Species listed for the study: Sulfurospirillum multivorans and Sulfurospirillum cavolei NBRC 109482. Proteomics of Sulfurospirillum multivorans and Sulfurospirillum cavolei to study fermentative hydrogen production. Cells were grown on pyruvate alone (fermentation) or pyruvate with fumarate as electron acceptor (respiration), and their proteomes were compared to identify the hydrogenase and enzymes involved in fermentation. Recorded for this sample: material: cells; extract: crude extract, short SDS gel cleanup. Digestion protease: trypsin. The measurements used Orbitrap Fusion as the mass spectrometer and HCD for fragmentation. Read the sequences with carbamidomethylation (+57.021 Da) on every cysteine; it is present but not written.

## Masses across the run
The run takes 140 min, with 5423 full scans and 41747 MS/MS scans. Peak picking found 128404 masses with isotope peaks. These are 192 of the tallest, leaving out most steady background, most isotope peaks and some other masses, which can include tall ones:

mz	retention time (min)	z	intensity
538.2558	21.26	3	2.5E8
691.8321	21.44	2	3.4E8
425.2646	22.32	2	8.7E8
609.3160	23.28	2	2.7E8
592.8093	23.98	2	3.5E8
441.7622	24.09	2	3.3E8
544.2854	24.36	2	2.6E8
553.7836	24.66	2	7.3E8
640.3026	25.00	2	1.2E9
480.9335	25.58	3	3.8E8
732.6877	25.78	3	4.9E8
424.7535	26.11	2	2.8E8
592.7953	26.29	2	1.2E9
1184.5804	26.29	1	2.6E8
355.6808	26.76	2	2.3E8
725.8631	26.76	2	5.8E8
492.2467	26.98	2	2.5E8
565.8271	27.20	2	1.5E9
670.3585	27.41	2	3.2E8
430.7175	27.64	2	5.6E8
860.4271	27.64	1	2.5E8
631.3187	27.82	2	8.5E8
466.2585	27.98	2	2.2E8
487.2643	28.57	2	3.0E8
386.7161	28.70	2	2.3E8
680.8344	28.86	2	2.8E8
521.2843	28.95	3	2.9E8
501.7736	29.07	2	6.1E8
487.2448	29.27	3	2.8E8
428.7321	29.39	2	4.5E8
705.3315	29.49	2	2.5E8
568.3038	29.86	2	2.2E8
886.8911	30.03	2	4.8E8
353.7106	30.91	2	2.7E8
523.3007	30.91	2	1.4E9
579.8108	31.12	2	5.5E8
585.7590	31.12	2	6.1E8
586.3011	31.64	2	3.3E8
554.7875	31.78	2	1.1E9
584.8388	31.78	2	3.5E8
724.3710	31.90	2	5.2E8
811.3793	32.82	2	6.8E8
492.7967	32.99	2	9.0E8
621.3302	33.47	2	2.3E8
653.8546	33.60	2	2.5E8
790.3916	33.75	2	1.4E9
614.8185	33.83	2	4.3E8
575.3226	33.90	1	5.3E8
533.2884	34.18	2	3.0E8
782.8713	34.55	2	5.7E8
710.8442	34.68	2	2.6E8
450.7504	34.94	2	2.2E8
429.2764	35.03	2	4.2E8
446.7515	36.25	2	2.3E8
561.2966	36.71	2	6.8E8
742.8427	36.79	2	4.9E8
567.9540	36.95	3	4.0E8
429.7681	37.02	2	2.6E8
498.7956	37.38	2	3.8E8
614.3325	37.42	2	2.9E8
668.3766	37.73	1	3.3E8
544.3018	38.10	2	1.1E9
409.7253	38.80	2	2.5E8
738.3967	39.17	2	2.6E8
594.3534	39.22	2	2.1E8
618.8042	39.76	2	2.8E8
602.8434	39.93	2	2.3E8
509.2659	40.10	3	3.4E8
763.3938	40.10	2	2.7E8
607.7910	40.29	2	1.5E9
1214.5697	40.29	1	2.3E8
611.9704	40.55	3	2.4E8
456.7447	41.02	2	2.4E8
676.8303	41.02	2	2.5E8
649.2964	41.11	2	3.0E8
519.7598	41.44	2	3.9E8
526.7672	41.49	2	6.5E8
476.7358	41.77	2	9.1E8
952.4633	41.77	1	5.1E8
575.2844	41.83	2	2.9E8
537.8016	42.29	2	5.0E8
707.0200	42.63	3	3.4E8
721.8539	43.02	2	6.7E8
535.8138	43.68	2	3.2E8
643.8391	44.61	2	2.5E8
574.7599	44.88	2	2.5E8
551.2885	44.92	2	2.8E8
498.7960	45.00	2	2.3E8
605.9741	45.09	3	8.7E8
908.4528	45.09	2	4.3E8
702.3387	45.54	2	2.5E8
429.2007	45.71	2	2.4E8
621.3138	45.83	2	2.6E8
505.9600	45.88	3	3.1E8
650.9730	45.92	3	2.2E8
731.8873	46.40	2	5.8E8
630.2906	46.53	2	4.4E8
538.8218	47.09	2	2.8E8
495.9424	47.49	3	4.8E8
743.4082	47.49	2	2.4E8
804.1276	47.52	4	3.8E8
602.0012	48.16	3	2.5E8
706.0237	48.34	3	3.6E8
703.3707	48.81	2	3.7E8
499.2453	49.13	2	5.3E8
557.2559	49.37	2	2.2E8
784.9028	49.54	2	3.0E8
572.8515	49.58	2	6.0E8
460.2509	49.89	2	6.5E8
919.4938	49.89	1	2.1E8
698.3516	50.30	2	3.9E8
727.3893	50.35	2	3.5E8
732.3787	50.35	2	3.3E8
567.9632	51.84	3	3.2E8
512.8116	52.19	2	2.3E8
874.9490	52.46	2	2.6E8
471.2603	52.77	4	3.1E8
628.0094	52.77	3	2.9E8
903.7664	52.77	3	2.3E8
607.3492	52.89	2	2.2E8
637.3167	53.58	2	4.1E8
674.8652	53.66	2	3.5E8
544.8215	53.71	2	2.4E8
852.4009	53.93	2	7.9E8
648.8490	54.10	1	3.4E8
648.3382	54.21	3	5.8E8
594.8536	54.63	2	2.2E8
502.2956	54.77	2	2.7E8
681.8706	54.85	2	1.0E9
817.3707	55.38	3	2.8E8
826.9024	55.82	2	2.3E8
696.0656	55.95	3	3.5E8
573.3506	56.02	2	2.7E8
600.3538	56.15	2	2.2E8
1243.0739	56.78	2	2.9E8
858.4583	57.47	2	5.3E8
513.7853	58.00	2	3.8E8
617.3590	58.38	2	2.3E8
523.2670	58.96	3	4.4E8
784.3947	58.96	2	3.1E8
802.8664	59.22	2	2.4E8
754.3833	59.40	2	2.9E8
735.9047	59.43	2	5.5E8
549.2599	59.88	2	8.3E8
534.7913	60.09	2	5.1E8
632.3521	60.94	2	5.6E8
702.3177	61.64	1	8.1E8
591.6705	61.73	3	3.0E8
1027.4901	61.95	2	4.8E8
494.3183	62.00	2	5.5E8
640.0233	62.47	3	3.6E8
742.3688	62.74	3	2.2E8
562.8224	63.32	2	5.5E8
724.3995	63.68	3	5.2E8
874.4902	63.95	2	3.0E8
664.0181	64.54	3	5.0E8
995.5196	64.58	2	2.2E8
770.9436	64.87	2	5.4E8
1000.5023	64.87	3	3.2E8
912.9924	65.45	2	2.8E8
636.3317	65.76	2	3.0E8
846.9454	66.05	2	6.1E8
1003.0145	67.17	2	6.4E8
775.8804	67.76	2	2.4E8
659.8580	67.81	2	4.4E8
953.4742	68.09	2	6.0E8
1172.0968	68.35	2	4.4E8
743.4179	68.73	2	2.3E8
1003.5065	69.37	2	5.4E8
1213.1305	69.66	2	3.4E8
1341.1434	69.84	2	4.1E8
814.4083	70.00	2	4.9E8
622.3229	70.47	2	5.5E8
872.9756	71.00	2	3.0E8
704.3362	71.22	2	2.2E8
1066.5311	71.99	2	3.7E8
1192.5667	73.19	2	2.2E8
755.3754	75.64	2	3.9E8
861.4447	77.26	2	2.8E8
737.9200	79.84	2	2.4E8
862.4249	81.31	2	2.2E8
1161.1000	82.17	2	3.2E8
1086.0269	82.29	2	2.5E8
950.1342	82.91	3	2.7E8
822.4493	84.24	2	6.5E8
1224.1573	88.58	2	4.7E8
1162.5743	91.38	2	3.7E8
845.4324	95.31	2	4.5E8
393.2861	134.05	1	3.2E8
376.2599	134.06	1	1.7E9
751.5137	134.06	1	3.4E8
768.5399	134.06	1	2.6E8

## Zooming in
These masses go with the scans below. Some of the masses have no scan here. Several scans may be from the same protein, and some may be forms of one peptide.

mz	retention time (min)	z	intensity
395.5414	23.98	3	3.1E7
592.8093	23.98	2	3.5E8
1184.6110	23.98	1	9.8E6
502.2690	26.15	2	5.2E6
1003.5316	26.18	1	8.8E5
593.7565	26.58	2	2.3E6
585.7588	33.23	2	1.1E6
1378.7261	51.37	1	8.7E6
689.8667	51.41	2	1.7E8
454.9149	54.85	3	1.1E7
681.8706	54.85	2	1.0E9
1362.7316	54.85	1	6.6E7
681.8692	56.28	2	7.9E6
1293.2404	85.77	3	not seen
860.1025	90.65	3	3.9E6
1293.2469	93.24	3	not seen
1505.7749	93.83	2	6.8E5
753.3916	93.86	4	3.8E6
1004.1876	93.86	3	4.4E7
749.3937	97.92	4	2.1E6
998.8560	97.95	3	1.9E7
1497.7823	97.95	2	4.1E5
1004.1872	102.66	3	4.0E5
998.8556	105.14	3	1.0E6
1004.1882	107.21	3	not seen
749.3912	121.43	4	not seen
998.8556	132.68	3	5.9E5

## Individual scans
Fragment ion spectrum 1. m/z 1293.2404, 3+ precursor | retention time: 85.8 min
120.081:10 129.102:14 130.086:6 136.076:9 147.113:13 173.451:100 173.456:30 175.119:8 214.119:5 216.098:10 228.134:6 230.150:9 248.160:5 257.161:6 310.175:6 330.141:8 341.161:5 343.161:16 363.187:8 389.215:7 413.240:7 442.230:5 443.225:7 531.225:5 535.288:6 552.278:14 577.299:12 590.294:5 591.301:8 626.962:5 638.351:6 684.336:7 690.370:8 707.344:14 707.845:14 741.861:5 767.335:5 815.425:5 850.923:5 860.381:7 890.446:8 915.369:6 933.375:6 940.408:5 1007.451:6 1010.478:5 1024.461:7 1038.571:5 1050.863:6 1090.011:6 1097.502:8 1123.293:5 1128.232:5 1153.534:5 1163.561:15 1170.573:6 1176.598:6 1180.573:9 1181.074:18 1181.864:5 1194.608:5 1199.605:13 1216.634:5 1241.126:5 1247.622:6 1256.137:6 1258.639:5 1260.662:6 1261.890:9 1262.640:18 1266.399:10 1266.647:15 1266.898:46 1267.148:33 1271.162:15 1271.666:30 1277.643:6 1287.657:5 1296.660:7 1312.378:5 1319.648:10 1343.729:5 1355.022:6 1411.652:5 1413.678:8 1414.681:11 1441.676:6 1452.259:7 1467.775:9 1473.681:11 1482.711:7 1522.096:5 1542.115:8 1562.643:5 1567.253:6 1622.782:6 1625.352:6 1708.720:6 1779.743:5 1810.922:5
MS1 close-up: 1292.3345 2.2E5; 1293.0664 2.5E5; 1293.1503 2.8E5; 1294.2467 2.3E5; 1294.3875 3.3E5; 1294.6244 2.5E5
Top hit: WTAPCTDTPPTDGQGNPFAAYM[Oxidation]YGVCIAEVEVDTK
Reliability: good
Protein: Aldehyde oxidoreductase (SMUL_2101, A0AA86AMD8)
Annotated peaks: Imm-F = 120.081 | y1-H2O = 129.102 | y1-NH3 = 130.086 | Imm-Y = 136.076 | y1 = 147.113 | y2-H2O = 230.150 | y2 = 248.160 | b3-H2O = 341.161 | y3 = 363.187 | y5 = 591.301 | y6 = 690.370 | y13++ = 741.861 | y8 = 890.446 | b8-H2O = 915.369 | b8 = 933.375 | y19++ = 1090.011 | y10 = 1163.561 | y11 = 1262.640 | y12 = 1319.648 | y13 = 1482.711 | b17-NH3 = 1779.743

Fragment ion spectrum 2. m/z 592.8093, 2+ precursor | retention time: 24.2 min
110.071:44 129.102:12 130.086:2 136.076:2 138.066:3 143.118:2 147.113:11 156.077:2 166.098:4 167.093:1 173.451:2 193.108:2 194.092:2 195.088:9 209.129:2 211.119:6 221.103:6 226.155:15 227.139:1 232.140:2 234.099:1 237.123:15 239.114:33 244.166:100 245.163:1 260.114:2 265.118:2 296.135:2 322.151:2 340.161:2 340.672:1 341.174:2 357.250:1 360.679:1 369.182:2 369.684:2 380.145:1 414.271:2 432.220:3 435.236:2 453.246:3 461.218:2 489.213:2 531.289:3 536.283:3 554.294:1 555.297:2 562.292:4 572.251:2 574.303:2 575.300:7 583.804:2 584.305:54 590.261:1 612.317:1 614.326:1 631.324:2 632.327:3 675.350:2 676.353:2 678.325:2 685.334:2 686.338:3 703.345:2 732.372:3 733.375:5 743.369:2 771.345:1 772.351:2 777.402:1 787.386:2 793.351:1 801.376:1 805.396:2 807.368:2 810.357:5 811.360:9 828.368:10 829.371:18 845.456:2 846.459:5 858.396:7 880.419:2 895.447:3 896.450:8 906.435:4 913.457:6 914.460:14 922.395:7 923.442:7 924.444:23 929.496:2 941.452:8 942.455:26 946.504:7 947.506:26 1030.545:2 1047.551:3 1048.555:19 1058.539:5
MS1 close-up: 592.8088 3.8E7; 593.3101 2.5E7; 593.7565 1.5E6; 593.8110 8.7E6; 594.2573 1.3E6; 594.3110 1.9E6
Top hit: HTTLTGCGIPK
Reliability: firm
Protein: Aldehyde oxidoreductase (SMUL_2101, A0AA86AMD8)
Annotated peaks: Imm-H = 110.071 | y1-H2O = 129.102 | y1-NH3 = 130.086 | y1 = 147.113 | a2 = 211.119 | b2-H2O = 221.103 | y2-H2O = 226.155 | y2-NH3 = 227.139 | b2 = 239.114 | y2 = 244.166 | b3-H2O = 322.151 | b3 = 340.161 | y3 = 357.250 | y4 = 414.271 | b4-H2O = 435.236 | b4 = 453.246 | b5-H2O = 536.283 | b5 = 554.294 | y5 = 574.303 | parent-H2O++ = 583.804 | y6 = 631.324 | y7 = 732.372 | b7 = 771.345 | b8-H2O = 810.357 | b8 = 828.368 | y8 = 845.456 | a9 = 913.457 | b9-H2O = 923.442 | b9 = 941.452 | y9 = 946.504 | y10 = 1047.551

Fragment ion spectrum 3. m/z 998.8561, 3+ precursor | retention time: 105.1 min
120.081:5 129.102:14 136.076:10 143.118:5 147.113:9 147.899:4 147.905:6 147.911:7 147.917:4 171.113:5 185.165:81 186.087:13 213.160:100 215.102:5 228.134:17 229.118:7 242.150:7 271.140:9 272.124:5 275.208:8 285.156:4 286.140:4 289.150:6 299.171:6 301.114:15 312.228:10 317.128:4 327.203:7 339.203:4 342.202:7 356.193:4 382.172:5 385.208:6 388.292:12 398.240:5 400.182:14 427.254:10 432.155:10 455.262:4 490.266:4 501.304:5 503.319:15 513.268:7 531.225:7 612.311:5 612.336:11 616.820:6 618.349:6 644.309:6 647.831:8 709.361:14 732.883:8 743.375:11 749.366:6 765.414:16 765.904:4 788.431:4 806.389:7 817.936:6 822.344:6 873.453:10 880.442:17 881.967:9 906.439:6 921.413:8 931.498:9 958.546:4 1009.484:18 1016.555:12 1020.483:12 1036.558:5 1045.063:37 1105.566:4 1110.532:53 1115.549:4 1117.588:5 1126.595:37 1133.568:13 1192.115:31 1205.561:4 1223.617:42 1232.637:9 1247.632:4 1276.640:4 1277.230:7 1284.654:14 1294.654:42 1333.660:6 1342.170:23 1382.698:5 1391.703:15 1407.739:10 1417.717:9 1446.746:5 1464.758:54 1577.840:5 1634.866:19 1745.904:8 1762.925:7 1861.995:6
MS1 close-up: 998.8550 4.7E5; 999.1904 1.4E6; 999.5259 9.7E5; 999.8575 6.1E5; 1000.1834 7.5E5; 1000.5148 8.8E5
Top hit: LVVDGQMYGGLVQGIGLALTEDFDDLKK
Reliability: firm
Protein: Aldehyde oxidoreductase (SMUL_2101, A0AA86AMD8)
Annotated peaks: Imm-F = 120.081 | y1-H2O = 129.102 | Imm-Y = 136.076 | GL-CO internal = 143.118 | y1 = 147.113 | GL internal = 171.113 | a2 = 185.165 | GQ internal = 186.087 | b2 = 213.160 | VD internal = 215.102 | VQ internal = 228.134 | DL internal = 229.118 | GLA internal = 242.150 | VDG internal = 272.124 | y2 = 275.208 | VQG internal = 285.156 | QGI internal = 299.171 | DGQ internal = 301.114 | b3 = 312.228 | GQM internal = 317.128 | GGLV internal = 327.203 | QGIG internal = 356.193 | y3 = 388.292 | GLVQ internal = 398.240 | VDGQ internal = 400.182 | b4 = 427.254 | DGQM internal = 432.155 | y4 = 503.319 | y10++ = 612.311 | b6 = 612.336 | y5 = 618.349 | y11++ = 647.831 | y13++ = 732.883 | b7 = 743.375 | y6 = 765.414 | y15++ = 817.936 | y16-NH3++ = 873.453 | y7 = 880.442 | y16++ = 881.967 | b8 = 906.439 | y17++ = 931.498 | y8 = 1009.484 | y19++ = 1016.555 | b10 = 1020.483 | y20-NH3++ = 1036.558 | y20++ = 1045.063 | a11 = 1105.566 | y9 = 1110.532 | b11-H2O = 1115.549 | y21-H2O++ = 1117.588 | y21++ = 1126.595 | b11 = 1133.568 | y22++ = 1192.115 | y10 = 1223.617 | b12 = 1232.637 | y23-NH3++ = 1247.632 | y11-H2O = 1276.640 | y24++ = 1284.654 | y11 = 1294.654 | y25-NH3++ = 1333.660 | y25++ = 1342.170 | y26-H2O++ = 1382.698 | y26++ = 1391.703 | y12 = 1407.739 | b14 = 1417.717 | y13-H2O = 1446.746 | y13 = 1464.758 | y14 = 1577.840 | y15 = 1634.866 | y16-NH3 = 1745.904 | y16 = 1762.925 | y17 = 1861.995

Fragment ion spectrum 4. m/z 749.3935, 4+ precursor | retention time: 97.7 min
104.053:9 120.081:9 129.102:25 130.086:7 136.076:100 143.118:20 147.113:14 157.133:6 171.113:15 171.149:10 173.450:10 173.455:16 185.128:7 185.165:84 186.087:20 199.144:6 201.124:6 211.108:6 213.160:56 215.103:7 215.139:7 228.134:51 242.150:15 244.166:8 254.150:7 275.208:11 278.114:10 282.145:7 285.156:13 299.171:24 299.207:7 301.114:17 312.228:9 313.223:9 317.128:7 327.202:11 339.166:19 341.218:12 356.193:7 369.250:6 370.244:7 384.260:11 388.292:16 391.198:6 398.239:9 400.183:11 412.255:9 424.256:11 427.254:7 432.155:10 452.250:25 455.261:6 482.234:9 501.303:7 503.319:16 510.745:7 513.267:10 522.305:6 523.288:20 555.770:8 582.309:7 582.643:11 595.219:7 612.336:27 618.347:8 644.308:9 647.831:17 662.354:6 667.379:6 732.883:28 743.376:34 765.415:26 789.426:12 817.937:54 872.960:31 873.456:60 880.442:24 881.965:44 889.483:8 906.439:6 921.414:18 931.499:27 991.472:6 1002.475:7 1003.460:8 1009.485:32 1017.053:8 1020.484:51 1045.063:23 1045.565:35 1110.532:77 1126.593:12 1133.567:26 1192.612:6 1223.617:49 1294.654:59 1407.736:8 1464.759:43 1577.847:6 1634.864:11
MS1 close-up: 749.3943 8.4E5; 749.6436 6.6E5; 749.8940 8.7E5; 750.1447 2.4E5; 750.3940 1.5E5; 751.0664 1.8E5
Same neutral mass as scan 3, in a different charge state, but 7 min earlier. The peaks in common include that scan's y13++, y14, y15, y15++, y16++, y17++, y20++ and y21++.
Top hit: LVVDGQMYGGLVQGIGLALTEDFDDLKK
Reliability: firm
Protein: Aldehyde oxidoreductase (SMUL_2101, A0AA86AMD8)
Annotated peaks: Imm-M = 104.053 | Imm-F = 120.081 | y1-H2O = 129.102 | y1-NH3 = 130.086 | Imm-Y = 136.076 | GL-CO internal = 143.118 | y1 = 147.113 | LA-CO internal = 157.133 | GL internal = 171.113 | VV-CO internal = 171.149 | LA internal = 185.128 | a2 = 185.165 | GQ internal = 186.087 | VV internal = 199.144 | b2 = 213.160 | VD internal = 215.103 | LT internal = 215.139 | VQ internal = 228.134 | GLA internal = 242.150 | y2 = 275.208 | YGG internal = 278.114 | VQG internal = 285.156 | QGI internal = 299.171 | DGQ internal = 301.114 | b3 = 312.228 | GQM internal = 317.128 | GGLV internal = 327.202 | LVQ internal = 341.218 | QGIG internal = 356.193 | y3 = 388.292 | YGGL internal = 391.198 | GLVQ internal = 398.239 | VDGQ internal = 400.183 | b4 = 427.254 | DGQM internal = 432.155 | y4 = 503.319 | y9++ = 555.770 | b6 = 612.336 | y5 = 618.347 | y11++ = 647.831 | y13++ = 732.883 | b7 = 743.376 | y6 = 765.415 | y14++ = 789.426 | y15++ = 817.937 | y16-H2O++ = 872.960 | y16-NH3++ = 873.456 | y7 = 880.442 | y16++ = 881.965 | b8 = 906.439 | y17++ = 931.499 | y8-H2O = 991.472 | b10-H2O = 1002.475 | b10-NH3 = 1003.460 | y8 = 1009.485 | b10 = 1020.484 | y20++ = 1045.063 | y20++ iso1 = 1045.565 | y9 = 1110.532 | y21++ = 1126.593 | b11 = 1133.567 | y10 = 1223.617 | y11 = 1294.654 | y12 = 1407.736 | y13 = 1464.759 | y14 = 1577.847 | y15 = 1634.864

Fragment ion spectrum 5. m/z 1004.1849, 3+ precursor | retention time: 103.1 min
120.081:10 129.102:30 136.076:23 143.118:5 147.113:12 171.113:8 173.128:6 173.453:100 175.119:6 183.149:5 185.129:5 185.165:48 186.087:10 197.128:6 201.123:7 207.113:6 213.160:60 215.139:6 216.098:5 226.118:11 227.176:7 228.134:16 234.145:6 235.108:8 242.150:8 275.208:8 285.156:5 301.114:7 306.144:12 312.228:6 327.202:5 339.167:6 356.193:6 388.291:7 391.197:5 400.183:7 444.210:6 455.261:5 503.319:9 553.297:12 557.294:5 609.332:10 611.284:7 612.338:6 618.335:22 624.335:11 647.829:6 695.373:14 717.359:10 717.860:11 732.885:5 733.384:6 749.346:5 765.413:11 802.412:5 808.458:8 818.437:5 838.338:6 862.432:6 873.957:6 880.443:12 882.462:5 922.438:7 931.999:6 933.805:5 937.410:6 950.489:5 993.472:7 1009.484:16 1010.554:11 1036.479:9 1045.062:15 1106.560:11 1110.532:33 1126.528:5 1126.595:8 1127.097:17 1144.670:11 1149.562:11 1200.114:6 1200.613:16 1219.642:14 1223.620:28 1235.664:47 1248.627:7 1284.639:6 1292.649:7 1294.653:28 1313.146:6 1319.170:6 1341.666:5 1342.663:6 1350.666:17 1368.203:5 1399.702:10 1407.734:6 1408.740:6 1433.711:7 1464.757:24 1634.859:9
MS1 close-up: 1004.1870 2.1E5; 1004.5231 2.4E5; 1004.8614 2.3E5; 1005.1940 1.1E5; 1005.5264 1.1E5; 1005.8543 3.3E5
Relative to scan 3, this peptide measures about 15.99 Da heavier. Shared peaks include scan 3's y11, y11++, y12, y13, y13++, y15, y20++ and y21++. Shifted by that mass: scan 3's b8 to 922.438, b10 to 1036.479, b11 to 1149.562, b12 to 1248.627, b14 to 1433.711.
Top hit: LVVDGQM[Oxidation]YGGLVQGIGLALTEDFDDLKK
Reliability: firm
Protein: Aldehyde oxidoreductase (SMUL_2101, A0AA86AMD8)
Annotated peaks: Imm-F = 120.081 | y1-H2O = 129.102 | Imm-Y = 136.076 | GL-CO internal = 143.118 | y1 = 147.113 | GL internal = 171.113 | LA internal = 185.129 | a2 = 185.165 | GQ internal = 186.087 | LT-H2O internal = 197.128 | b2 = 213.160 | LT internal = 215.139 | VQ internal = 228.134 | GLA internal = 242.150 | y2 = 275.208 | VQG internal = 285.156 | DGQ internal = 301.114 | b3 = 312.228 | GGLV internal = 327.202 | QGIG internal = 356.193 | y3 = 388.291 | YGGL internal = 391.197 | VDGQ internal = 400.183 | y4 = 503.319 | b6 = 612.338 | y11++ = 647.829 | y12-H2O++ = 695.373 | y13++ = 732.885 | y13++ iso1 = 733.384 | y6 = 765.413 | y7-H2O = 862.432 | y7 = 880.443 | b8 = 922.438 | y8 = 1009.484 | b10 = 1036.479 | y20++ = 1045.062 | y9 = 1110.532 | y21++ = 1126.595 | y21++ iso1 = 1127.097 | b11 = 1149.562 | y22++ = 1200.114 | y22++ iso1 = 1200.613 | y10 = 1223.620 | b12 = 1248.627 | y24++ = 1292.649 | y11 = 1294.653 | y25-NH3++ = 1341.666 | y26++ = 1399.702 | y12 = 1407.734 | y12 iso1 = 1408.740 | b14 = 1433.711 | y13 = 1464.757 | y15 = 1634.859

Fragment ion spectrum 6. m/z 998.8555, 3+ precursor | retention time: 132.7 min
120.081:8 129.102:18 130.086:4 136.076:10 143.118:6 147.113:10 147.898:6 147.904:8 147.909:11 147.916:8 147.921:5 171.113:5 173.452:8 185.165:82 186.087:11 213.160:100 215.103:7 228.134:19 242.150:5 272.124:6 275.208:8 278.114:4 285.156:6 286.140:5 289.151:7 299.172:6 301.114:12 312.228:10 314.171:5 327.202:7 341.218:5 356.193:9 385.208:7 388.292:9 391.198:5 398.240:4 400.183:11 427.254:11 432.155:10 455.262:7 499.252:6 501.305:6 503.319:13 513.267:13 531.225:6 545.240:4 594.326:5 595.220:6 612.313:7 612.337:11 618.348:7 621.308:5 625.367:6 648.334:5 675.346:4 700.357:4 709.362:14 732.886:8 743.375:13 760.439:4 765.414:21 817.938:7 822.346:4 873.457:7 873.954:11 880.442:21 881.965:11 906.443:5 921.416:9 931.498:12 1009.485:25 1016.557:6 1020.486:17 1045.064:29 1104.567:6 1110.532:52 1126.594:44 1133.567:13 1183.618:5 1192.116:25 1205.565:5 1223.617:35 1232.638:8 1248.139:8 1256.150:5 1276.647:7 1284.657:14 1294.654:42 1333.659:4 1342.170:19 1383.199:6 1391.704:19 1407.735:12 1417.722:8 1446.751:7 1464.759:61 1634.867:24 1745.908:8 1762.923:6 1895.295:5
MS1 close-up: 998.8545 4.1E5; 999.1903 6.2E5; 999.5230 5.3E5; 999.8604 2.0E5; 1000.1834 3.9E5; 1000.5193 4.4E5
Same neutral mass as scan 4, in a different charge state, but 35 min later. Shared peaks include scan 4's y13, y13++, y15, y15++, y16++, y17++, y20++ and y21++.
Top hit: LVVDGQMYGGLVQGIGLALTEDFDDLKK
Reliability: firm
Protein: Aldehyde oxidoreductase (SMUL_2101, A0AA86AMD8)
Annotated peaks: Imm-F = 120.081 | y1-H2O = 129.102 | y1-NH3 = 130.086 | Imm-Y = 136.076 | GL-CO internal = 143.118 | y1 = 147.113 | GL internal = 171.113 | a2 = 185.165 | GQ internal = 186.087 | b2 = 213.160 | VD internal = 215.103 | VQ internal = 228.134 | GLA internal = 242.150 | VDG internal = 272.124 | y2 = 275.208 | YGG internal = 278.114 | VQG internal = 285.156 | QGI internal = 299.172 | DGQ internal = 301.114 | b3 = 312.228 | VVD internal = 314.171 | GGLV internal = 327.202 | LVQ internal = 341.218 | QGIG internal = 356.193 | y3 = 388.292 | YGGL internal = 391.198 | GLVQ internal = 398.240 | VDGQ internal = 400.183 | b4 = 427.254 | DGQM internal = 432.155 | y4 = 503.319 | b6-H2O = 594.326 | y10++ = 612.313 | b6 = 612.337 | y5 = 618.348 | y13++ = 732.886 | b7 = 743.375 | y6 = 765.414 | y15++ = 817.938 | y16-NH3++ = 873.457 | y16-NH3++ iso1 = 873.954 | y7 = 880.442 | y16++ = 881.965 | b8 = 906.443 | y17++ = 931.498 | y8 = 1009.485 | y19++ = 1016.557 | b10 = 1020.486 | y20++ = 1045.064 | y9 = 1110.532 | y21++ = 1126.594 | b11 = 1133.567 | y22++ = 1192.116 | y10 = 1223.617 | b12 = 1232.638 | y23++ = 1256.150 | y11-H2O = 1276.647 | y24++ = 1284.657 | y11 = 1294.654 | y25-NH3++ = 1333.659 | y25++ = 1342.170 | y26-NH3++ = 1383.199 | y26++ = 1391.704 | y12 = 1407.735 | b14 = 1417.722 | y13-H2O = 1446.751 | y13 = 1464.759 | y15 = 1634.867 | y16-NH3 = 1745.908 | y16 = 1762.923

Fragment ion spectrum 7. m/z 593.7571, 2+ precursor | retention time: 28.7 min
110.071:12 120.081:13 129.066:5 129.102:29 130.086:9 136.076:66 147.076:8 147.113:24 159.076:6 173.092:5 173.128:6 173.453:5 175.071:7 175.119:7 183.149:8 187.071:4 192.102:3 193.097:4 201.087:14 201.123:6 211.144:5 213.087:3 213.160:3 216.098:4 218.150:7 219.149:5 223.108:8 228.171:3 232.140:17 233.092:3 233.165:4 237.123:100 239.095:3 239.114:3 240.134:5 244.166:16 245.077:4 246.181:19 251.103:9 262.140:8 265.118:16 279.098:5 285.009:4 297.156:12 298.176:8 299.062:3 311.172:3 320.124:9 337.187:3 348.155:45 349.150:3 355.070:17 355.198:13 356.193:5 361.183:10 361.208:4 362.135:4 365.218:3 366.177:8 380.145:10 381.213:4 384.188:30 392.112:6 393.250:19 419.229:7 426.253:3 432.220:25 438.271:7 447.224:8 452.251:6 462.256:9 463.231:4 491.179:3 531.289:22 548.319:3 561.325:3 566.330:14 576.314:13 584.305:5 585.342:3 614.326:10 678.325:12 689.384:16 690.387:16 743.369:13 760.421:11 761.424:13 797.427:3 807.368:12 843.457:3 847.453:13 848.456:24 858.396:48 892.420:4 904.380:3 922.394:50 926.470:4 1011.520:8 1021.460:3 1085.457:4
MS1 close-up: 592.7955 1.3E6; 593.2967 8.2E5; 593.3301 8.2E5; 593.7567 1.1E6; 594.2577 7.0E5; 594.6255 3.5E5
Top hit: TYDEM[Oxidation]VAEGR
Reliability: firm
Protein: Aldehyde oxidoreductase (SMUL_2101, A0AA86AMD8)
Annotated peaks: Imm-Y = 136.076 | y1 = 175.119 | y2 = 232.140 | a2 = 237.123 | b2 = 265.118 | y3 = 361.183 | b3-H2O = 362.135 | b3 = 380.145 | DEM[Oxidation] internal = 392.112 | y4 = 432.220 | b4-H2O = 491.179 | y5 = 531.289 | y6-CH4SO = 614.326 | y6 = 678.325 | y7-CH4SO = 743.369 | y7 = 807.368 | y8-CH4SO = 858.396 | y8-H2O = 904.380 | y8 = 922.394 | y9-CH4SO = 1021.460 | y9 = 1085.457
Another precursor seems to contribute: SSYSAGAVTVDK, charge 2, m/z 592.80; its peaks: y1 = 147.113 | b2 = 175.071 | y2 = 262.140 | y3 = 361.208 | y4 = 462.256 | y5 = 561.325 | y7 = 689.384 | y8 = 760.421 | y9 = 847.453

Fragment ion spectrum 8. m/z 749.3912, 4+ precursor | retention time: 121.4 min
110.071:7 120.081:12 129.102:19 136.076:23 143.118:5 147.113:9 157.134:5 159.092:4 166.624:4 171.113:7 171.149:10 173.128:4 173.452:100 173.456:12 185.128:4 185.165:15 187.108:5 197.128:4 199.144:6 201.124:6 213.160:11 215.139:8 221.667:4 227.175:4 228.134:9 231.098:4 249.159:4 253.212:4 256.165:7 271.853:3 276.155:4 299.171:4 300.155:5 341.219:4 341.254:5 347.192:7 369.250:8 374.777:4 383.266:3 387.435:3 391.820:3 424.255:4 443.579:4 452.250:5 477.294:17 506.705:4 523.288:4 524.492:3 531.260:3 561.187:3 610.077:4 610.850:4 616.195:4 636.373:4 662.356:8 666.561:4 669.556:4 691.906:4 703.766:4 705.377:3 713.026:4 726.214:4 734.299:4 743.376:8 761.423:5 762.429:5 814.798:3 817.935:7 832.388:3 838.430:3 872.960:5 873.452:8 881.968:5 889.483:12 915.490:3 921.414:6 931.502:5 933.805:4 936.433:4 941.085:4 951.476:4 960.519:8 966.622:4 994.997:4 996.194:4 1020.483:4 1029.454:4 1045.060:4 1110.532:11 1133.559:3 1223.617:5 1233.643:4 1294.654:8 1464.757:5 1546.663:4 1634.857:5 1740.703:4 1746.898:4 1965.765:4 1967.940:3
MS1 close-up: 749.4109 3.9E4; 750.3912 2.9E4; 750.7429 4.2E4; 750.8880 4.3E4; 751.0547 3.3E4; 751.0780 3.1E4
Same neutral mass as scan 6, in a different charge state, but 11 min earlier. Recurring here: scan 6's y10, y11, y13, y15, y15++, y16++, y17++ and y20++.
Top hit: LVVDGQMYGGLVQGIGLALTEDFDDLKK
Reliability: good
Protein: Aldehyde oxidoreductase (SMUL_2101, A0AA86AMD8)
Annotated peaks: Imm-F = 120.081 | y1-H2O = 129.102 | Imm-Y = 136.076 | y1 = 147.113 | a2 = 185.165 | b2 = 213.160 | GGL internal = 228.134 | QGI internal = 299.171 | LVQ internal = 341.219 | b7 = 743.376 | y15++ = 817.935 | y16-H2O++ = 872.960 | y16-NH3++ = 873.452 | y16++ = 881.968 | y17++ = 931.502 | b10 = 1020.483 | y20++ = 1045.060 | y9 = 1110.532 | b11 = 1133.559 | y10 = 1223.617 | y11 = 1294.654 | y13 = 1464.757 | y15 = 1634.857

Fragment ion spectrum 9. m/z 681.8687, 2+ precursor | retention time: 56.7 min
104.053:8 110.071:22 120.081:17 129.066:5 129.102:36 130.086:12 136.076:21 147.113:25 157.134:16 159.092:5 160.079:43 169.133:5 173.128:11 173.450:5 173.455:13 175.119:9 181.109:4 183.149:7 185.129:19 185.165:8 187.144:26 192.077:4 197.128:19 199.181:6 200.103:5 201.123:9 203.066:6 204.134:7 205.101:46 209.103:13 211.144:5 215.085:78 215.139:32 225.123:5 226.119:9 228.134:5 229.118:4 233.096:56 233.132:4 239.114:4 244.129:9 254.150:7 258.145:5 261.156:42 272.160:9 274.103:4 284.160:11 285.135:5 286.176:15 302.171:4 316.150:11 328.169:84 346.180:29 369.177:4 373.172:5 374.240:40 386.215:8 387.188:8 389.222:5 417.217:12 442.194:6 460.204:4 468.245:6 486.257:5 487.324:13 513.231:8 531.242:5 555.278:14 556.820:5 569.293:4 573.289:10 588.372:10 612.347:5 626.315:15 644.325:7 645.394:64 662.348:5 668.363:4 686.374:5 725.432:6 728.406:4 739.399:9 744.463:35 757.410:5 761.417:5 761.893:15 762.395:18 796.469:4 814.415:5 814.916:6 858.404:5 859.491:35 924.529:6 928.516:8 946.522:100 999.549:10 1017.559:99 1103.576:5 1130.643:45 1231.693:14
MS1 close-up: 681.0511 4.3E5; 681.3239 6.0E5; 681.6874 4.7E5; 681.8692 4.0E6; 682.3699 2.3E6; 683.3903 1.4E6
Top hit: MTLASDVGTIINK
Reliability: firm
Protein: Aldehyde oxidoreductase (SMUL_2101, A0AA86AMD8)
Annotated peaks: Imm-M = 104.053 | y1-H2O = 129.102 | y1-NH3 = 130.086 | y1 = 147.113 | LA-CO internal = 157.134 | LA internal = 185.129 | TL-CO internal = 187.144 | TL-H2O internal = 197.128 | SD internal = 203.066 | a2 = 205.101 | b2-H2O = 215.085 | TL internal = 215.139 | IN internal = 228.134 | b2 = 233.096 | y2-NH3 = 244.129 | LAS-H2O internal = 254.150 | VGT internal = 258.145 | y2 = 261.156 | LAS internal = 272.160 | ASD internal = 274.103 | TLA internal = 286.176 | b3-H2O = 328.169 | b3 = 346.180 | ASDV internal = 373.172 | y3 = 374.240 | LASD internal = 387.188 | a4 = 389.222 | b4 = 417.217 | y4 = 487.324 | y11-H2O++ = 556.820 | y5 = 588.372 | y6 = 645.394 | y7 = 744.463 | b9-H2O = 858.404 | y8 = 859.491 | y9-H2O = 928.516 | y9 = 946.522 | y10-H2O = 999.549 | y10 = 1017.559 | y11 = 1130.643 | y12 = 1231.693

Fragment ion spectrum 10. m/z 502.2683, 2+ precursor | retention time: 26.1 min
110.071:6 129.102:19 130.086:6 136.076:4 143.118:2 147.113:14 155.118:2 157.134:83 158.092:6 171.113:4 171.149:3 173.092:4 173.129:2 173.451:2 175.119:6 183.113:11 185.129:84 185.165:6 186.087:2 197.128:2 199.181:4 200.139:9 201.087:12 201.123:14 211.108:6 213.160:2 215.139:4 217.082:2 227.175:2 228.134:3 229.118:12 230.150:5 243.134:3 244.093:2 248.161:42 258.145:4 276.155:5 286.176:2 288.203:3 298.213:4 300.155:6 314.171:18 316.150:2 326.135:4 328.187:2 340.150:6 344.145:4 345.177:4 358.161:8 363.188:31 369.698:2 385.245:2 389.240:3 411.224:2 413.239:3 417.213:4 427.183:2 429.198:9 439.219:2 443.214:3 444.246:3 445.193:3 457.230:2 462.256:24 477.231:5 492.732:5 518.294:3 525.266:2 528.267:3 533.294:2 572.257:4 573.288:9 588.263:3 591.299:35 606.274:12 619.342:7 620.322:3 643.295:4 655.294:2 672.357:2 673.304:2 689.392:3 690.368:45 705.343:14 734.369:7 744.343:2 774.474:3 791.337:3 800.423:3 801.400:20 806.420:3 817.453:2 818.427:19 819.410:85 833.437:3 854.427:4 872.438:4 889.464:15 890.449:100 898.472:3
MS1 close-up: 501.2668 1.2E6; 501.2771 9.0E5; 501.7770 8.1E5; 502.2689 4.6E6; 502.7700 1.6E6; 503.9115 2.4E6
Compared with scan 1, the neutral mass is about 2874.18 Da lighter. Recurring here: that scan's y1, y2, y3, y5, y6 and y8.
Top hit: IAEVEVDTK
Reliability: firm
Protein: Aldehyde oxidoreductase (SMUL_2101, A0AA86AMD8)
Annotated peaks: y1-H2O = 129.102 | y1-NH3 = 130.086 | y1 = 147.113 | a2 = 157.134 | AE-CO internal = 173.092 | b2 = 185.129 | AE internal = 201.087 | EV-CO internal = 201.123 | EV-H2O internal = 211.108 | DT internal = 217.082 | EV internal = 229.118 | y2-H2O = 230.150 | y2 = 248.161 | a3 = 286.176 | AEV internal = 300.155 | b3 = 314.171 | VDT internal = 316.150 | EVD-H2O internal = 326.135 | VEV internal = 328.187 | EVE-H2O internal = 340.150 | EVD internal = 344.145 | y3-H2O = 345.177 | EVE internal = 358.161 | y3 = 363.188 | a4 = 385.245 | b4 = 413.239 | AEVE internal = 429.198 | VEVD internal = 443.214 | y4-H2O = 444.246 | EVDT internal = 445.193 | EVEV internal = 457.230 | y4 = 462.256 | y5-H2O = 573.288 | y5 = 591.299 | y6-H2O = 672.357 | y6 = 690.368 | y7-H2O = 801.400 | y7 = 819.410 | y8-H2O = 872.438 | y8 = 890.449

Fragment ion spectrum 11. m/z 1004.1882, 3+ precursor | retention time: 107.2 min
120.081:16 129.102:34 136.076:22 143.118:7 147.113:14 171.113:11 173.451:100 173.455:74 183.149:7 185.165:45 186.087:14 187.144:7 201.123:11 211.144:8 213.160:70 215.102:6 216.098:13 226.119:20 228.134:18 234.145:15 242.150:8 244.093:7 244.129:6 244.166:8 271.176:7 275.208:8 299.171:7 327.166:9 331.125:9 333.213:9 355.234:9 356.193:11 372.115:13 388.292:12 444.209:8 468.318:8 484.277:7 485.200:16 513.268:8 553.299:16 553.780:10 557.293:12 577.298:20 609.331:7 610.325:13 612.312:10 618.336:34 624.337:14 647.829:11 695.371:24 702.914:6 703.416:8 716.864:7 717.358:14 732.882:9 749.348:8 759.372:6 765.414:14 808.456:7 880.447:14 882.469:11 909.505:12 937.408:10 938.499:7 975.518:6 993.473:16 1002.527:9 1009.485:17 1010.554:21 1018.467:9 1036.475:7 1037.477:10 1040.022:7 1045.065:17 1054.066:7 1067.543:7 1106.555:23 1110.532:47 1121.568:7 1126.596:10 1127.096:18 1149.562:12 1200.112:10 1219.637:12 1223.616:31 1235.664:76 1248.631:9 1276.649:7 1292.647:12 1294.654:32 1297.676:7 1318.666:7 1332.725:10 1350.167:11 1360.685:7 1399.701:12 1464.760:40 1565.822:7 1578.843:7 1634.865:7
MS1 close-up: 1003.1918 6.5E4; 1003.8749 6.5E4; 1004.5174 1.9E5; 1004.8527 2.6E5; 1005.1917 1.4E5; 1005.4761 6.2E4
The same precursor as scan 5, but 4 min later. The peaks in common include scan 5's y13, y13++, y15, y20++, y21++, y22++, y24++ and y26++.
Top hit: LVVDGQM[Oxidation]YGGLVQGIGLALTEDFDDLKK
Reliability: firm
Protein: Aldehyde oxidoreductase (SMUL_2101, A0AA86AMD8)
Annotated peaks: Imm-F = 120.081 | y1-H2O = 129.102 | Imm-Y = 136.076 | y1 = 147.113 | a2 = 185.165 | b2 = 213.160 | GGL internal = 228.134 | GLA internal = 242.150 | y2 = 275.208 | QGI internal = 299.171 | IGLA internal = 355.234 | QGIG internal = 356.193 | y3 = 388.292 | b5 = 484.277 | y10++ = 612.312 | y11++ = 647.829 | y12-H2O++ = 695.371 | y13++ = 732.882 | b7 = 759.372 | y6 = 765.414 | y7 = 880.447 | y8 = 1009.485 | b10-H2O = 1018.467 | b10 = 1036.475 | y20++ = 1045.065 | y9 = 1110.532 | a11 = 1121.568 | y21++ = 1126.596 | y21++ iso1 = 1127.096 | b11 = 1149.562 | y22++ = 1200.112 | y10 = 1223.616 | b12 = 1248.631 | y11-H2O = 1276.649 | y24++ = 1292.647 | y11 = 1294.654 | y25++ = 1350.167 | y26++ = 1399.701 | y13 = 1464.760 | y15 = 1634.865

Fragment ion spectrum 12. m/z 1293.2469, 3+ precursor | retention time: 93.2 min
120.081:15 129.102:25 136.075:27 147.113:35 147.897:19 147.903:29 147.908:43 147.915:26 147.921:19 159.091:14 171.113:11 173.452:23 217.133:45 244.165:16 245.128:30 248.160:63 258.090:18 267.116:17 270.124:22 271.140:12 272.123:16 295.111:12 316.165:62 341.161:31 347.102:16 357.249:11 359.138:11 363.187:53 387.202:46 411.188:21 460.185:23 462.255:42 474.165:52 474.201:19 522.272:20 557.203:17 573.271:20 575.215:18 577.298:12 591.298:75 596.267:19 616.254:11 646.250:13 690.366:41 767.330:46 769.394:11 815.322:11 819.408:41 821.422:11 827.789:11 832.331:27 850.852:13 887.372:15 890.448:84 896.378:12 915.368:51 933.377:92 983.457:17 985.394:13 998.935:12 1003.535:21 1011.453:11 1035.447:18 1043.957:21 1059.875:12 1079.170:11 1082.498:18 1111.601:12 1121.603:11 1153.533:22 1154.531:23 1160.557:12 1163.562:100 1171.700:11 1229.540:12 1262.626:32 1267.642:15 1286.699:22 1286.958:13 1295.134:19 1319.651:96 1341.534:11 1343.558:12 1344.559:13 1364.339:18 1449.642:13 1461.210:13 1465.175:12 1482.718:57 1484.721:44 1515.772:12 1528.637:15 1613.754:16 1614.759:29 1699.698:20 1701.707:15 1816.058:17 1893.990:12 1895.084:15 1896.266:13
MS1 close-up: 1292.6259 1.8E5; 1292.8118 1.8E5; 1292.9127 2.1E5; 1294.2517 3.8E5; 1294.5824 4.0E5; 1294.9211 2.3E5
Same precursor as scan 1, but 7 min later. The peaks in common include that scan's y3, y5, y6, y8, y10, y11, y12 and y13.
Top hit: WTAPCTDTPPTDGQGNPFAAYM[Oxidation]YGVCIAEVEVDTK
Reliability: firm
Protein: Aldehyde oxidoreductase (SMUL_2101, A0AA86AMD8)
Annotated peaks: Imm-F = 120.081 | y1-H2O = 129.102 | Imm-Y = 136.075 | y1 = 147.113 | Imm-W = 159.091 | PF-CO internal = 217.133 | PF internal = 245.128 | y2 = 248.160 | PC internal = 258.090 | b2-H2O = 270.124 | PFA internal = 316.165 | b3-H2O = 341.161 | PCT internal = 359.138 | y3 = 363.187 | PFAA internal = 387.202 | DTPP internal = 411.188 | y4 = 462.255 | PCTD internal = 474.165 | CIAE internal = 474.201 | PCTDT internal = 575.215 | y5 = 591.298 | PPTDGQ internal = 596.267 | b5 = 616.254 | y6 = 690.366 | y7 = 819.408 | b7 = 832.331 | y8 = 890.448 | b8-H2O = 915.368 | b8 = 933.377 | y9 = 1003.535 | y10 = 1163.562 | y11 = 1262.626 | y12 = 1319.651 | b12 = 1343.558 | b12 iso1 = 1344.559 | y13 = 1482.718 | b14 = 1528.637 | b16 = 1699.698

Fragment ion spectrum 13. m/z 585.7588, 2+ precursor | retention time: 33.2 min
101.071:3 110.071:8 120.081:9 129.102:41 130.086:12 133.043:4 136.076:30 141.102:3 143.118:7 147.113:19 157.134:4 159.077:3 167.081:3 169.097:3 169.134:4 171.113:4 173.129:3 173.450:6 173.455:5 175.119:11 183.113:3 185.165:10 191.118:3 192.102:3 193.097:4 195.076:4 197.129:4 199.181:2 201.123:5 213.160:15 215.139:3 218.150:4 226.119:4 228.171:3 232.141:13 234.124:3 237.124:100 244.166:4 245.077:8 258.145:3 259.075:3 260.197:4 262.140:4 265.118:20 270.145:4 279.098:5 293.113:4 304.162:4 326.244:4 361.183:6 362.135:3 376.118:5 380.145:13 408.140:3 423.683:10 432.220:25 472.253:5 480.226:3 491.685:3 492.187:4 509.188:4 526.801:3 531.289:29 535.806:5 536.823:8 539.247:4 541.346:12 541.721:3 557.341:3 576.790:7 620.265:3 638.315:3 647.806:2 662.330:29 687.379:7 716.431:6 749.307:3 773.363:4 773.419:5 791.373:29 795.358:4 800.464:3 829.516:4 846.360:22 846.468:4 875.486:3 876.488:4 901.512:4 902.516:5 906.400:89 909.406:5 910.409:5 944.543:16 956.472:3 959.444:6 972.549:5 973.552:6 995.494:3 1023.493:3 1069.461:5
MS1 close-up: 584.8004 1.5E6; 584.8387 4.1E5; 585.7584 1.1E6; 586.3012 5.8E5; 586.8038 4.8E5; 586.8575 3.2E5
Against scan 7, this peptide measures about 16.00 Da lighter. Recurring here: scan 7's b2, b3, y1, y2, y3, y4 and y5. Shifted by that mass: scan 7's y6 to 662.330, y7 to 791.373, y8 to 906.400, y9 to 1069.461.
Top hit: TYDEMVAEGR
Reliability: firm
Protein: Aldehyde oxidoreductase (SMUL_2101, A0AA86AMD8)
Annotated peaks: Imm-Y = 136.076 | VA-CO internal = 143.118 | VA internal = 171.113 | y1 = 175.119 | y2 = 232.141 | a2 = 237.124 | DE internal = 245.077 | b2 = 265.118 | YD internal = 279.098 | y3 = 361.183 | b3-H2O = 362.135 | DEM internal = 376.118 | b3 = 380.145 | YDE internal = 408.140 | y4 = 432.220 | b4 = 509.188 | y5 = 531.289 | y6 = 662.330 | y7-H2O = 773.363 | y7 = 791.373 | y8 = 906.400 | y9 = 1069.461
Another precursor seems to contribute: VPATITPQSVR, charge 2, m/z 584.84; its peaks: b2 = 197.129 | y6 = 687.379 | y7 = 800.464 | y8 = 901.512 | y9 = 972.549

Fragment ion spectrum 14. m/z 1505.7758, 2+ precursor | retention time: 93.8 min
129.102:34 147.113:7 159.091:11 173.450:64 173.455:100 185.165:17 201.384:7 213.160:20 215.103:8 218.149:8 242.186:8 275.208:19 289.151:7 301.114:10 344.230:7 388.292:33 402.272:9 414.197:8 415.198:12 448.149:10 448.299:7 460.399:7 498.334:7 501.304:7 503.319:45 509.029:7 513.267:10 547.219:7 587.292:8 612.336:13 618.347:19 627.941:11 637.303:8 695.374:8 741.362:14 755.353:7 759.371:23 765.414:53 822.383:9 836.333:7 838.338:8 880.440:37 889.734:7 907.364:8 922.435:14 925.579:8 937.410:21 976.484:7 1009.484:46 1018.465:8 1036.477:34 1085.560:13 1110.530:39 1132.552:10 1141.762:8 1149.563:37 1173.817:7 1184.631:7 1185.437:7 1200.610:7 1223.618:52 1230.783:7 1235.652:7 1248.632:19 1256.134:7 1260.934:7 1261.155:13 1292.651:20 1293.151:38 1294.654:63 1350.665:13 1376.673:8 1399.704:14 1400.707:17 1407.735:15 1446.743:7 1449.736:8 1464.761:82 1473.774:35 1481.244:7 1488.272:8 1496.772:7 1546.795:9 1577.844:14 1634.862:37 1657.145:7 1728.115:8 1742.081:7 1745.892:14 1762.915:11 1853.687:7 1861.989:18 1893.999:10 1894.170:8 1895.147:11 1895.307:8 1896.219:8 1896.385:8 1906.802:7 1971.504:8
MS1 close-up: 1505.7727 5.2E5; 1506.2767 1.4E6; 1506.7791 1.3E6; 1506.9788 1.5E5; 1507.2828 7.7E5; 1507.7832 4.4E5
The same neutral mass as scan 5, in a different charge state, but 9 min earlier. Recurring here: that scan's y9, y10, y11, y12, y13, y15, y24++ and y26++.
Top hit: LVVDGQM[Oxidation]YGGLVQGIGLALTEDFDDLKK
Reliability: firm
Protein: Aldehyde oxidoreductase (SMUL_2101, A0AA86AMD8)
Annotated peaks: y1-H2O = 129.102 | y1 = 147.113 | a2 = 185.165 | b2 = 213.160 | VD internal = 215.103 | LK internal = 242.186 | y2 = 275.208 | DGQ internal = 301.114 | y3 = 388.292 | DGQM[Oxidation] internal = 448.149 | y4 = 503.319 | b6 = 612.336 | y5 = 618.347 | b7-CH4SO = 695.374 | b7-H2O = 741.362 | b7 = 759.371 | y6 = 765.414 | y7 = 880.440 | b8 = 922.435 | y8 = 1009.484 | b10-H2O = 1018.465 | b10 = 1036.477 | b11-CH4SO = 1085.560 | y9 = 1110.530 | b11 = 1149.563 | b12-CH4SO = 1184.631 | y10 = 1223.618 | b12 = 1248.632 | y24++ = 1292.651 | y24++ iso1 = 1293.151 | y11 = 1294.654 | y26++ = 1399.704 | y12 = 1407.735 | y13-H2O = 1446.743 | y13 = 1464.761 | parent-CH4SO++ = 1473.774 | parent-H2O++ = 1496.772 | b15 = 1546.795 | y14 = 1577.844 | y15 = 1634.862 | y16-NH3 = 1745.892 | y16 = 1762.915 | y17 = 1861.989

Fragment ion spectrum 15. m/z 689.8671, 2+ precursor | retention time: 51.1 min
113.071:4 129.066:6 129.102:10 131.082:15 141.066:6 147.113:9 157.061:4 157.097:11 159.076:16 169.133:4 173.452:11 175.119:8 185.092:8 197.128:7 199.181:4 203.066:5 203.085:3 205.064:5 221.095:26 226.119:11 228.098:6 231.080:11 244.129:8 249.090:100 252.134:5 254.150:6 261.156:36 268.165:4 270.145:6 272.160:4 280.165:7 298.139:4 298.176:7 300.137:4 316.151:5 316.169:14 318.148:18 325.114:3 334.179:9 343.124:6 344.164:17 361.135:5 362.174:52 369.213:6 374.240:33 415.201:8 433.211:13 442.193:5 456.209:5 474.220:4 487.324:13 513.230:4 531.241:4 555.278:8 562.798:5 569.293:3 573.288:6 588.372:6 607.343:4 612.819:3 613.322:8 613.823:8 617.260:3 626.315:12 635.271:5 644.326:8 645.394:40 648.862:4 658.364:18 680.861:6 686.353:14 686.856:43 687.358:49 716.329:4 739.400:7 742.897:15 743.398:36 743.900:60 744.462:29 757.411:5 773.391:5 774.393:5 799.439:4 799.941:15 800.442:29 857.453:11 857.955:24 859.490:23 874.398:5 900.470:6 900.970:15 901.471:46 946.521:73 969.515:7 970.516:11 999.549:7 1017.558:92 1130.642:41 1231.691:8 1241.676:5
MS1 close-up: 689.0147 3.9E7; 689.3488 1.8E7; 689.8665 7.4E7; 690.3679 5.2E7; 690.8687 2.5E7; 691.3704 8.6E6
Relative to scan 9, this peptide measures about 16.00 Da heavier. Shared peaks include that scan's y5, y6, y7, y8, y9, y10, y11 and y12. Moved by the same mass: that scan's b2 to 249.090, b3 to 362.174, b4 to 433.211.
Top hit: M[Oxidation]TLASDVGTIINK
Reliability: firm
Protein: Aldehyde oxidoreductase (SMUL_2101, A0AA86AMD8)
Annotated peaks: y1-H2O = 129.102 | AS-CO internal = 131.082 | AS-H2O internal = 141.066 | y1 = 147.113 | VG internal = 157.097 | AS internal = 159.076 | b2-CH4SO = 185.092 | SD internal = 203.066 | a2 = 221.095 | b2-H2O = 231.080 | y2-NH3 = 244.129 | b2 = 249.090 | LAS-H2O internal = 254.150 | y2 = 261.156 | LAS internal = 272.160 | b3-CH4SO = 298.176 | a3 = 334.179 | b3-H2O = 344.164 | b3 = 362.174 | b4-CH4SO = 369.213 | y3 = 374.240 | b4-H2O = 415.201 | b4 = 433.211 | y4 = 487.324 | y5 = 588.372 | y12-H2O++ = 607.343 | b6-H2O = 617.260 | b6 = 635.271 | y6 = 645.394 | parent-H2O++ = 680.861 | b7-H2O = 716.329 | y7 = 744.462 | y8 = 859.490 | b9-H2O = 874.398 | y9 = 946.521 | y10-H2O = 999.549 | y10 = 1017.558 | y11 = 1130.642 | y12 = 1231.691

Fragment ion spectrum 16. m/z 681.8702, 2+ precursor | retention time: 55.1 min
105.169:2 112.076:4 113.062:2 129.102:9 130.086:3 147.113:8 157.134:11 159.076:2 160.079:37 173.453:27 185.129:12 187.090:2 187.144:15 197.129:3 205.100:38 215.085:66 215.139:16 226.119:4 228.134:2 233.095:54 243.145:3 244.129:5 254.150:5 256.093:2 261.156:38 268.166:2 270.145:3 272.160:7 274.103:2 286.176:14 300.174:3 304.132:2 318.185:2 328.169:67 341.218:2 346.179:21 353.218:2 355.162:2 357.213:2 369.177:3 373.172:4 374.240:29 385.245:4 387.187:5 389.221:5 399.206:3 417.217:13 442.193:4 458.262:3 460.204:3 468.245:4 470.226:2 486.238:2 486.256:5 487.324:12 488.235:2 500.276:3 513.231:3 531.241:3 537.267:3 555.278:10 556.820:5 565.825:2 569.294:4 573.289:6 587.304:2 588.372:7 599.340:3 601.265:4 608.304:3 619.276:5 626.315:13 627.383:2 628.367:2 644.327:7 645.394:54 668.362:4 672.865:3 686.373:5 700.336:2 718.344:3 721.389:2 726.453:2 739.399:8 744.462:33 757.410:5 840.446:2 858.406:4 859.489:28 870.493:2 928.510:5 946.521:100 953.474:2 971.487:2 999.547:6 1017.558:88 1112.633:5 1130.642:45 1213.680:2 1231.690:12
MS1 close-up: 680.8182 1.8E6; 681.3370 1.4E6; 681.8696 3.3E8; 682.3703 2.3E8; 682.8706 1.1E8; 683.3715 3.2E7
Same precursor as scan 9, but 2 min earlier. The peaks in common include that scan's y5, y6, y7, y8, y9, y10, y11 and y12.
Top hit: MTLASDVGTIINK
Reliability: firm
Protein: Aldehyde oxidoreductase (SMUL_2101, A0AA86AMD8)
Annotated peaks: y1-H2O = 129.102 | y1-NH3 = 130.086 | y1 = 147.113 | LA-CO internal = 157.134 | AS internal = 159.076 | LA internal = 185.129 | TL-CO internal = 187.144 | TL-H2O internal = 197.129 | a2 = 205.100 | b2-H2O = 215.085 | TL internal = 215.139 | IN internal = 228.134 | b2 = 233.095 | y2-H2O = 243.145 | y2-NH3 = 244.129 | LAS-H2O internal = 254.150 | ASD-H2O internal = 256.093 | y2 = 261.156 | TLA-H2O internal = 268.166 | LAS internal = 272.160 | ASD internal = 274.103 | TLA internal = 286.176 | a3 = 318.185 | b3-H2O = 328.169 | IIN internal = 341.218 | b3 = 346.179 | y3-NH3 = 357.213 | ASDV internal = 373.172 | y3 = 374.240 | GTII internal = 385.245 | LASD internal = 387.187 | a4 = 389.221 | b4-H2O = 399.206 | b4 = 417.217 | b5-H2O = 486.238 | y4 = 487.324 | y10-H2O++ = 500.276 | y11-H2O++ = 556.820 | y11++ = 565.825 | y5 = 588.372 | b6-H2O = 601.265 | b6 = 619.276 | y6-H2O = 627.383 | y6-NH3 = 628.367 | y6 = 645.394 | parent-H2O++ = 672.865 | b7-H2O = 700.336 | b7 = 718.344 | y7-H2O = 726.453 | y7 = 744.462 | b9-H2O = 858.406 | y8 = 859.489 | y9-H2O = 928.510 | y9 = 946.521 | b10-H2O = 971.487 | y10-H2O = 999.547 | y10 = 1017.558 | y11-H2O = 1112.633 | y11 = 1130.642 | y12-H2O = 1213.680 | y12 = 1231.690

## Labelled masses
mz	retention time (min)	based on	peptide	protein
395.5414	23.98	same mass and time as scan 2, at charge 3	HTTLTGCGIPK	Aldehyde oxidoreductase (A0AA86AMD8)
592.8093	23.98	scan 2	HTTLTGCGIPK	Aldehyde oxidoreductase (A0AA86AMD8)
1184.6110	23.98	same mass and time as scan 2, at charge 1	HTTLTGCGIPK	Aldehyde oxidoreductase (A0AA86AMD8)
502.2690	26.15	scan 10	IAEVEVDTK	Aldehyde oxidoreductase (A0AA86AMD8)
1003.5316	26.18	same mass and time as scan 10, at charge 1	IAEVEVDTK	Aldehyde oxidoreductase (A0AA86AMD8)
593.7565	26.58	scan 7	TYDEM[Oxidation]VAEGR	Aldehyde oxidoreductase (A0AA86AMD8)
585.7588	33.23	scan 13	TYDEMVAEGR	Aldehyde oxidoreductase (A0AA86AMD8)
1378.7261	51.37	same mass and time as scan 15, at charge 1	M[Oxidation]TLASDVGTIINK	Aldehyde oxidoreductase (A0AA86AMD8)
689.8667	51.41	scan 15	M[Oxidation]TLASDVGTIINK	Aldehyde oxidoreductase (A0AA86AMD8)
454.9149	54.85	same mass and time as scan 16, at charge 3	MTLASDVGTIINK	Aldehyde oxidoreductase (A0AA86AMD8)
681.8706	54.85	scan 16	MTLASDVGTIINK	Aldehyde oxidoreductase (A0AA86AMD8)
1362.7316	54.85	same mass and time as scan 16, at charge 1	MTLASDVGTIINK	Aldehyde oxidoreductase (A0AA86AMD8)
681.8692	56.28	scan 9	MTLASDVGTIINK	Aldehyde oxidoreductase (A0AA86AMD8)
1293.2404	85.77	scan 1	WTAPCTDTPPTDGQGNPFAAYM[Oxidation]YGVCIAEVEVDTK	Aldehyde oxidoreductase (A0AA86AMD8)
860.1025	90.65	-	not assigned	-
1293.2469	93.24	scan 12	WTAPCTDTPPTDGQGNPFAAYM[Oxidation]YGVCIAEVEVDTK	Aldehyde oxidoreductase (A0AA86AMD8)
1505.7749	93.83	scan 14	LVVDGQM[Oxidation]YGGLVQGIGLALTEDFDDLKK	Aldehyde oxidoreductase (A0AA86AMD8)
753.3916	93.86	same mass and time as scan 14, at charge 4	LVVDGQM[Oxidation]YGGLVQGIGLALTEDFDDLKK	Aldehyde oxidoreductase (A0AA86AMD8)
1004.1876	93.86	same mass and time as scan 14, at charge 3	LVVDGQM[Oxidation]YGGLVQGIGLALTEDFDDLKK	Aldehyde oxidoreductase (A0AA86AMD8)
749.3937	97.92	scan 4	LVVDGQMYGGLVQGIGLALTEDFDDLKK	Aldehyde oxidoreductase (A0AA86AMD8)
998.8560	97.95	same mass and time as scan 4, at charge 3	LVVDGQMYGGLVQGIGLALTEDFDDLKK	Aldehyde oxidoreductase (A0AA86AMD8)
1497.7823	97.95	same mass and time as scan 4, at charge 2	LVVDGQMYGGLVQGIGLALTEDFDDLKK	Aldehyde oxidoreductase (A0AA86AMD8)
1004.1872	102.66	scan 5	LVVDGQM[Oxidation]YGGLVQGIGLALTEDFDDLKK	Aldehyde oxidoreductase (A0AA86AMD8)
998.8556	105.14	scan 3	LVVDGQMYGGLVQGIGLALTEDFDDLKK	Aldehyde oxidoreductase (A0AA86AMD8)
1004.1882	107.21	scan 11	LVVDGQM[Oxidation]YGGLVQGIGLALTEDFDDLKK	Aldehyde oxidoreductase (A0AA86AMD8)
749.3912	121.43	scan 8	LVVDGQMYGGLVQGIGLALTEDFDDLKK	Aldehyde oxidoreductase (A0AA86AMD8)
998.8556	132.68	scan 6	LVVDGQMYGGLVQGIGLALTEDFDDLKK	Aldehyde oxidoreductase (A0AA86AMD8)

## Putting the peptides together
- Scans 1, 2, 3, 4, 5, 6, 7, 8, 9, 10, 11, 12, 13, 14, 15 and 16: 6 peptides of Aldehyde oxidoreductase (SMUL_2101, A0AA86AMD8). These scans cover residues 729-738, 746-780 and 789-840 of its 906 residues.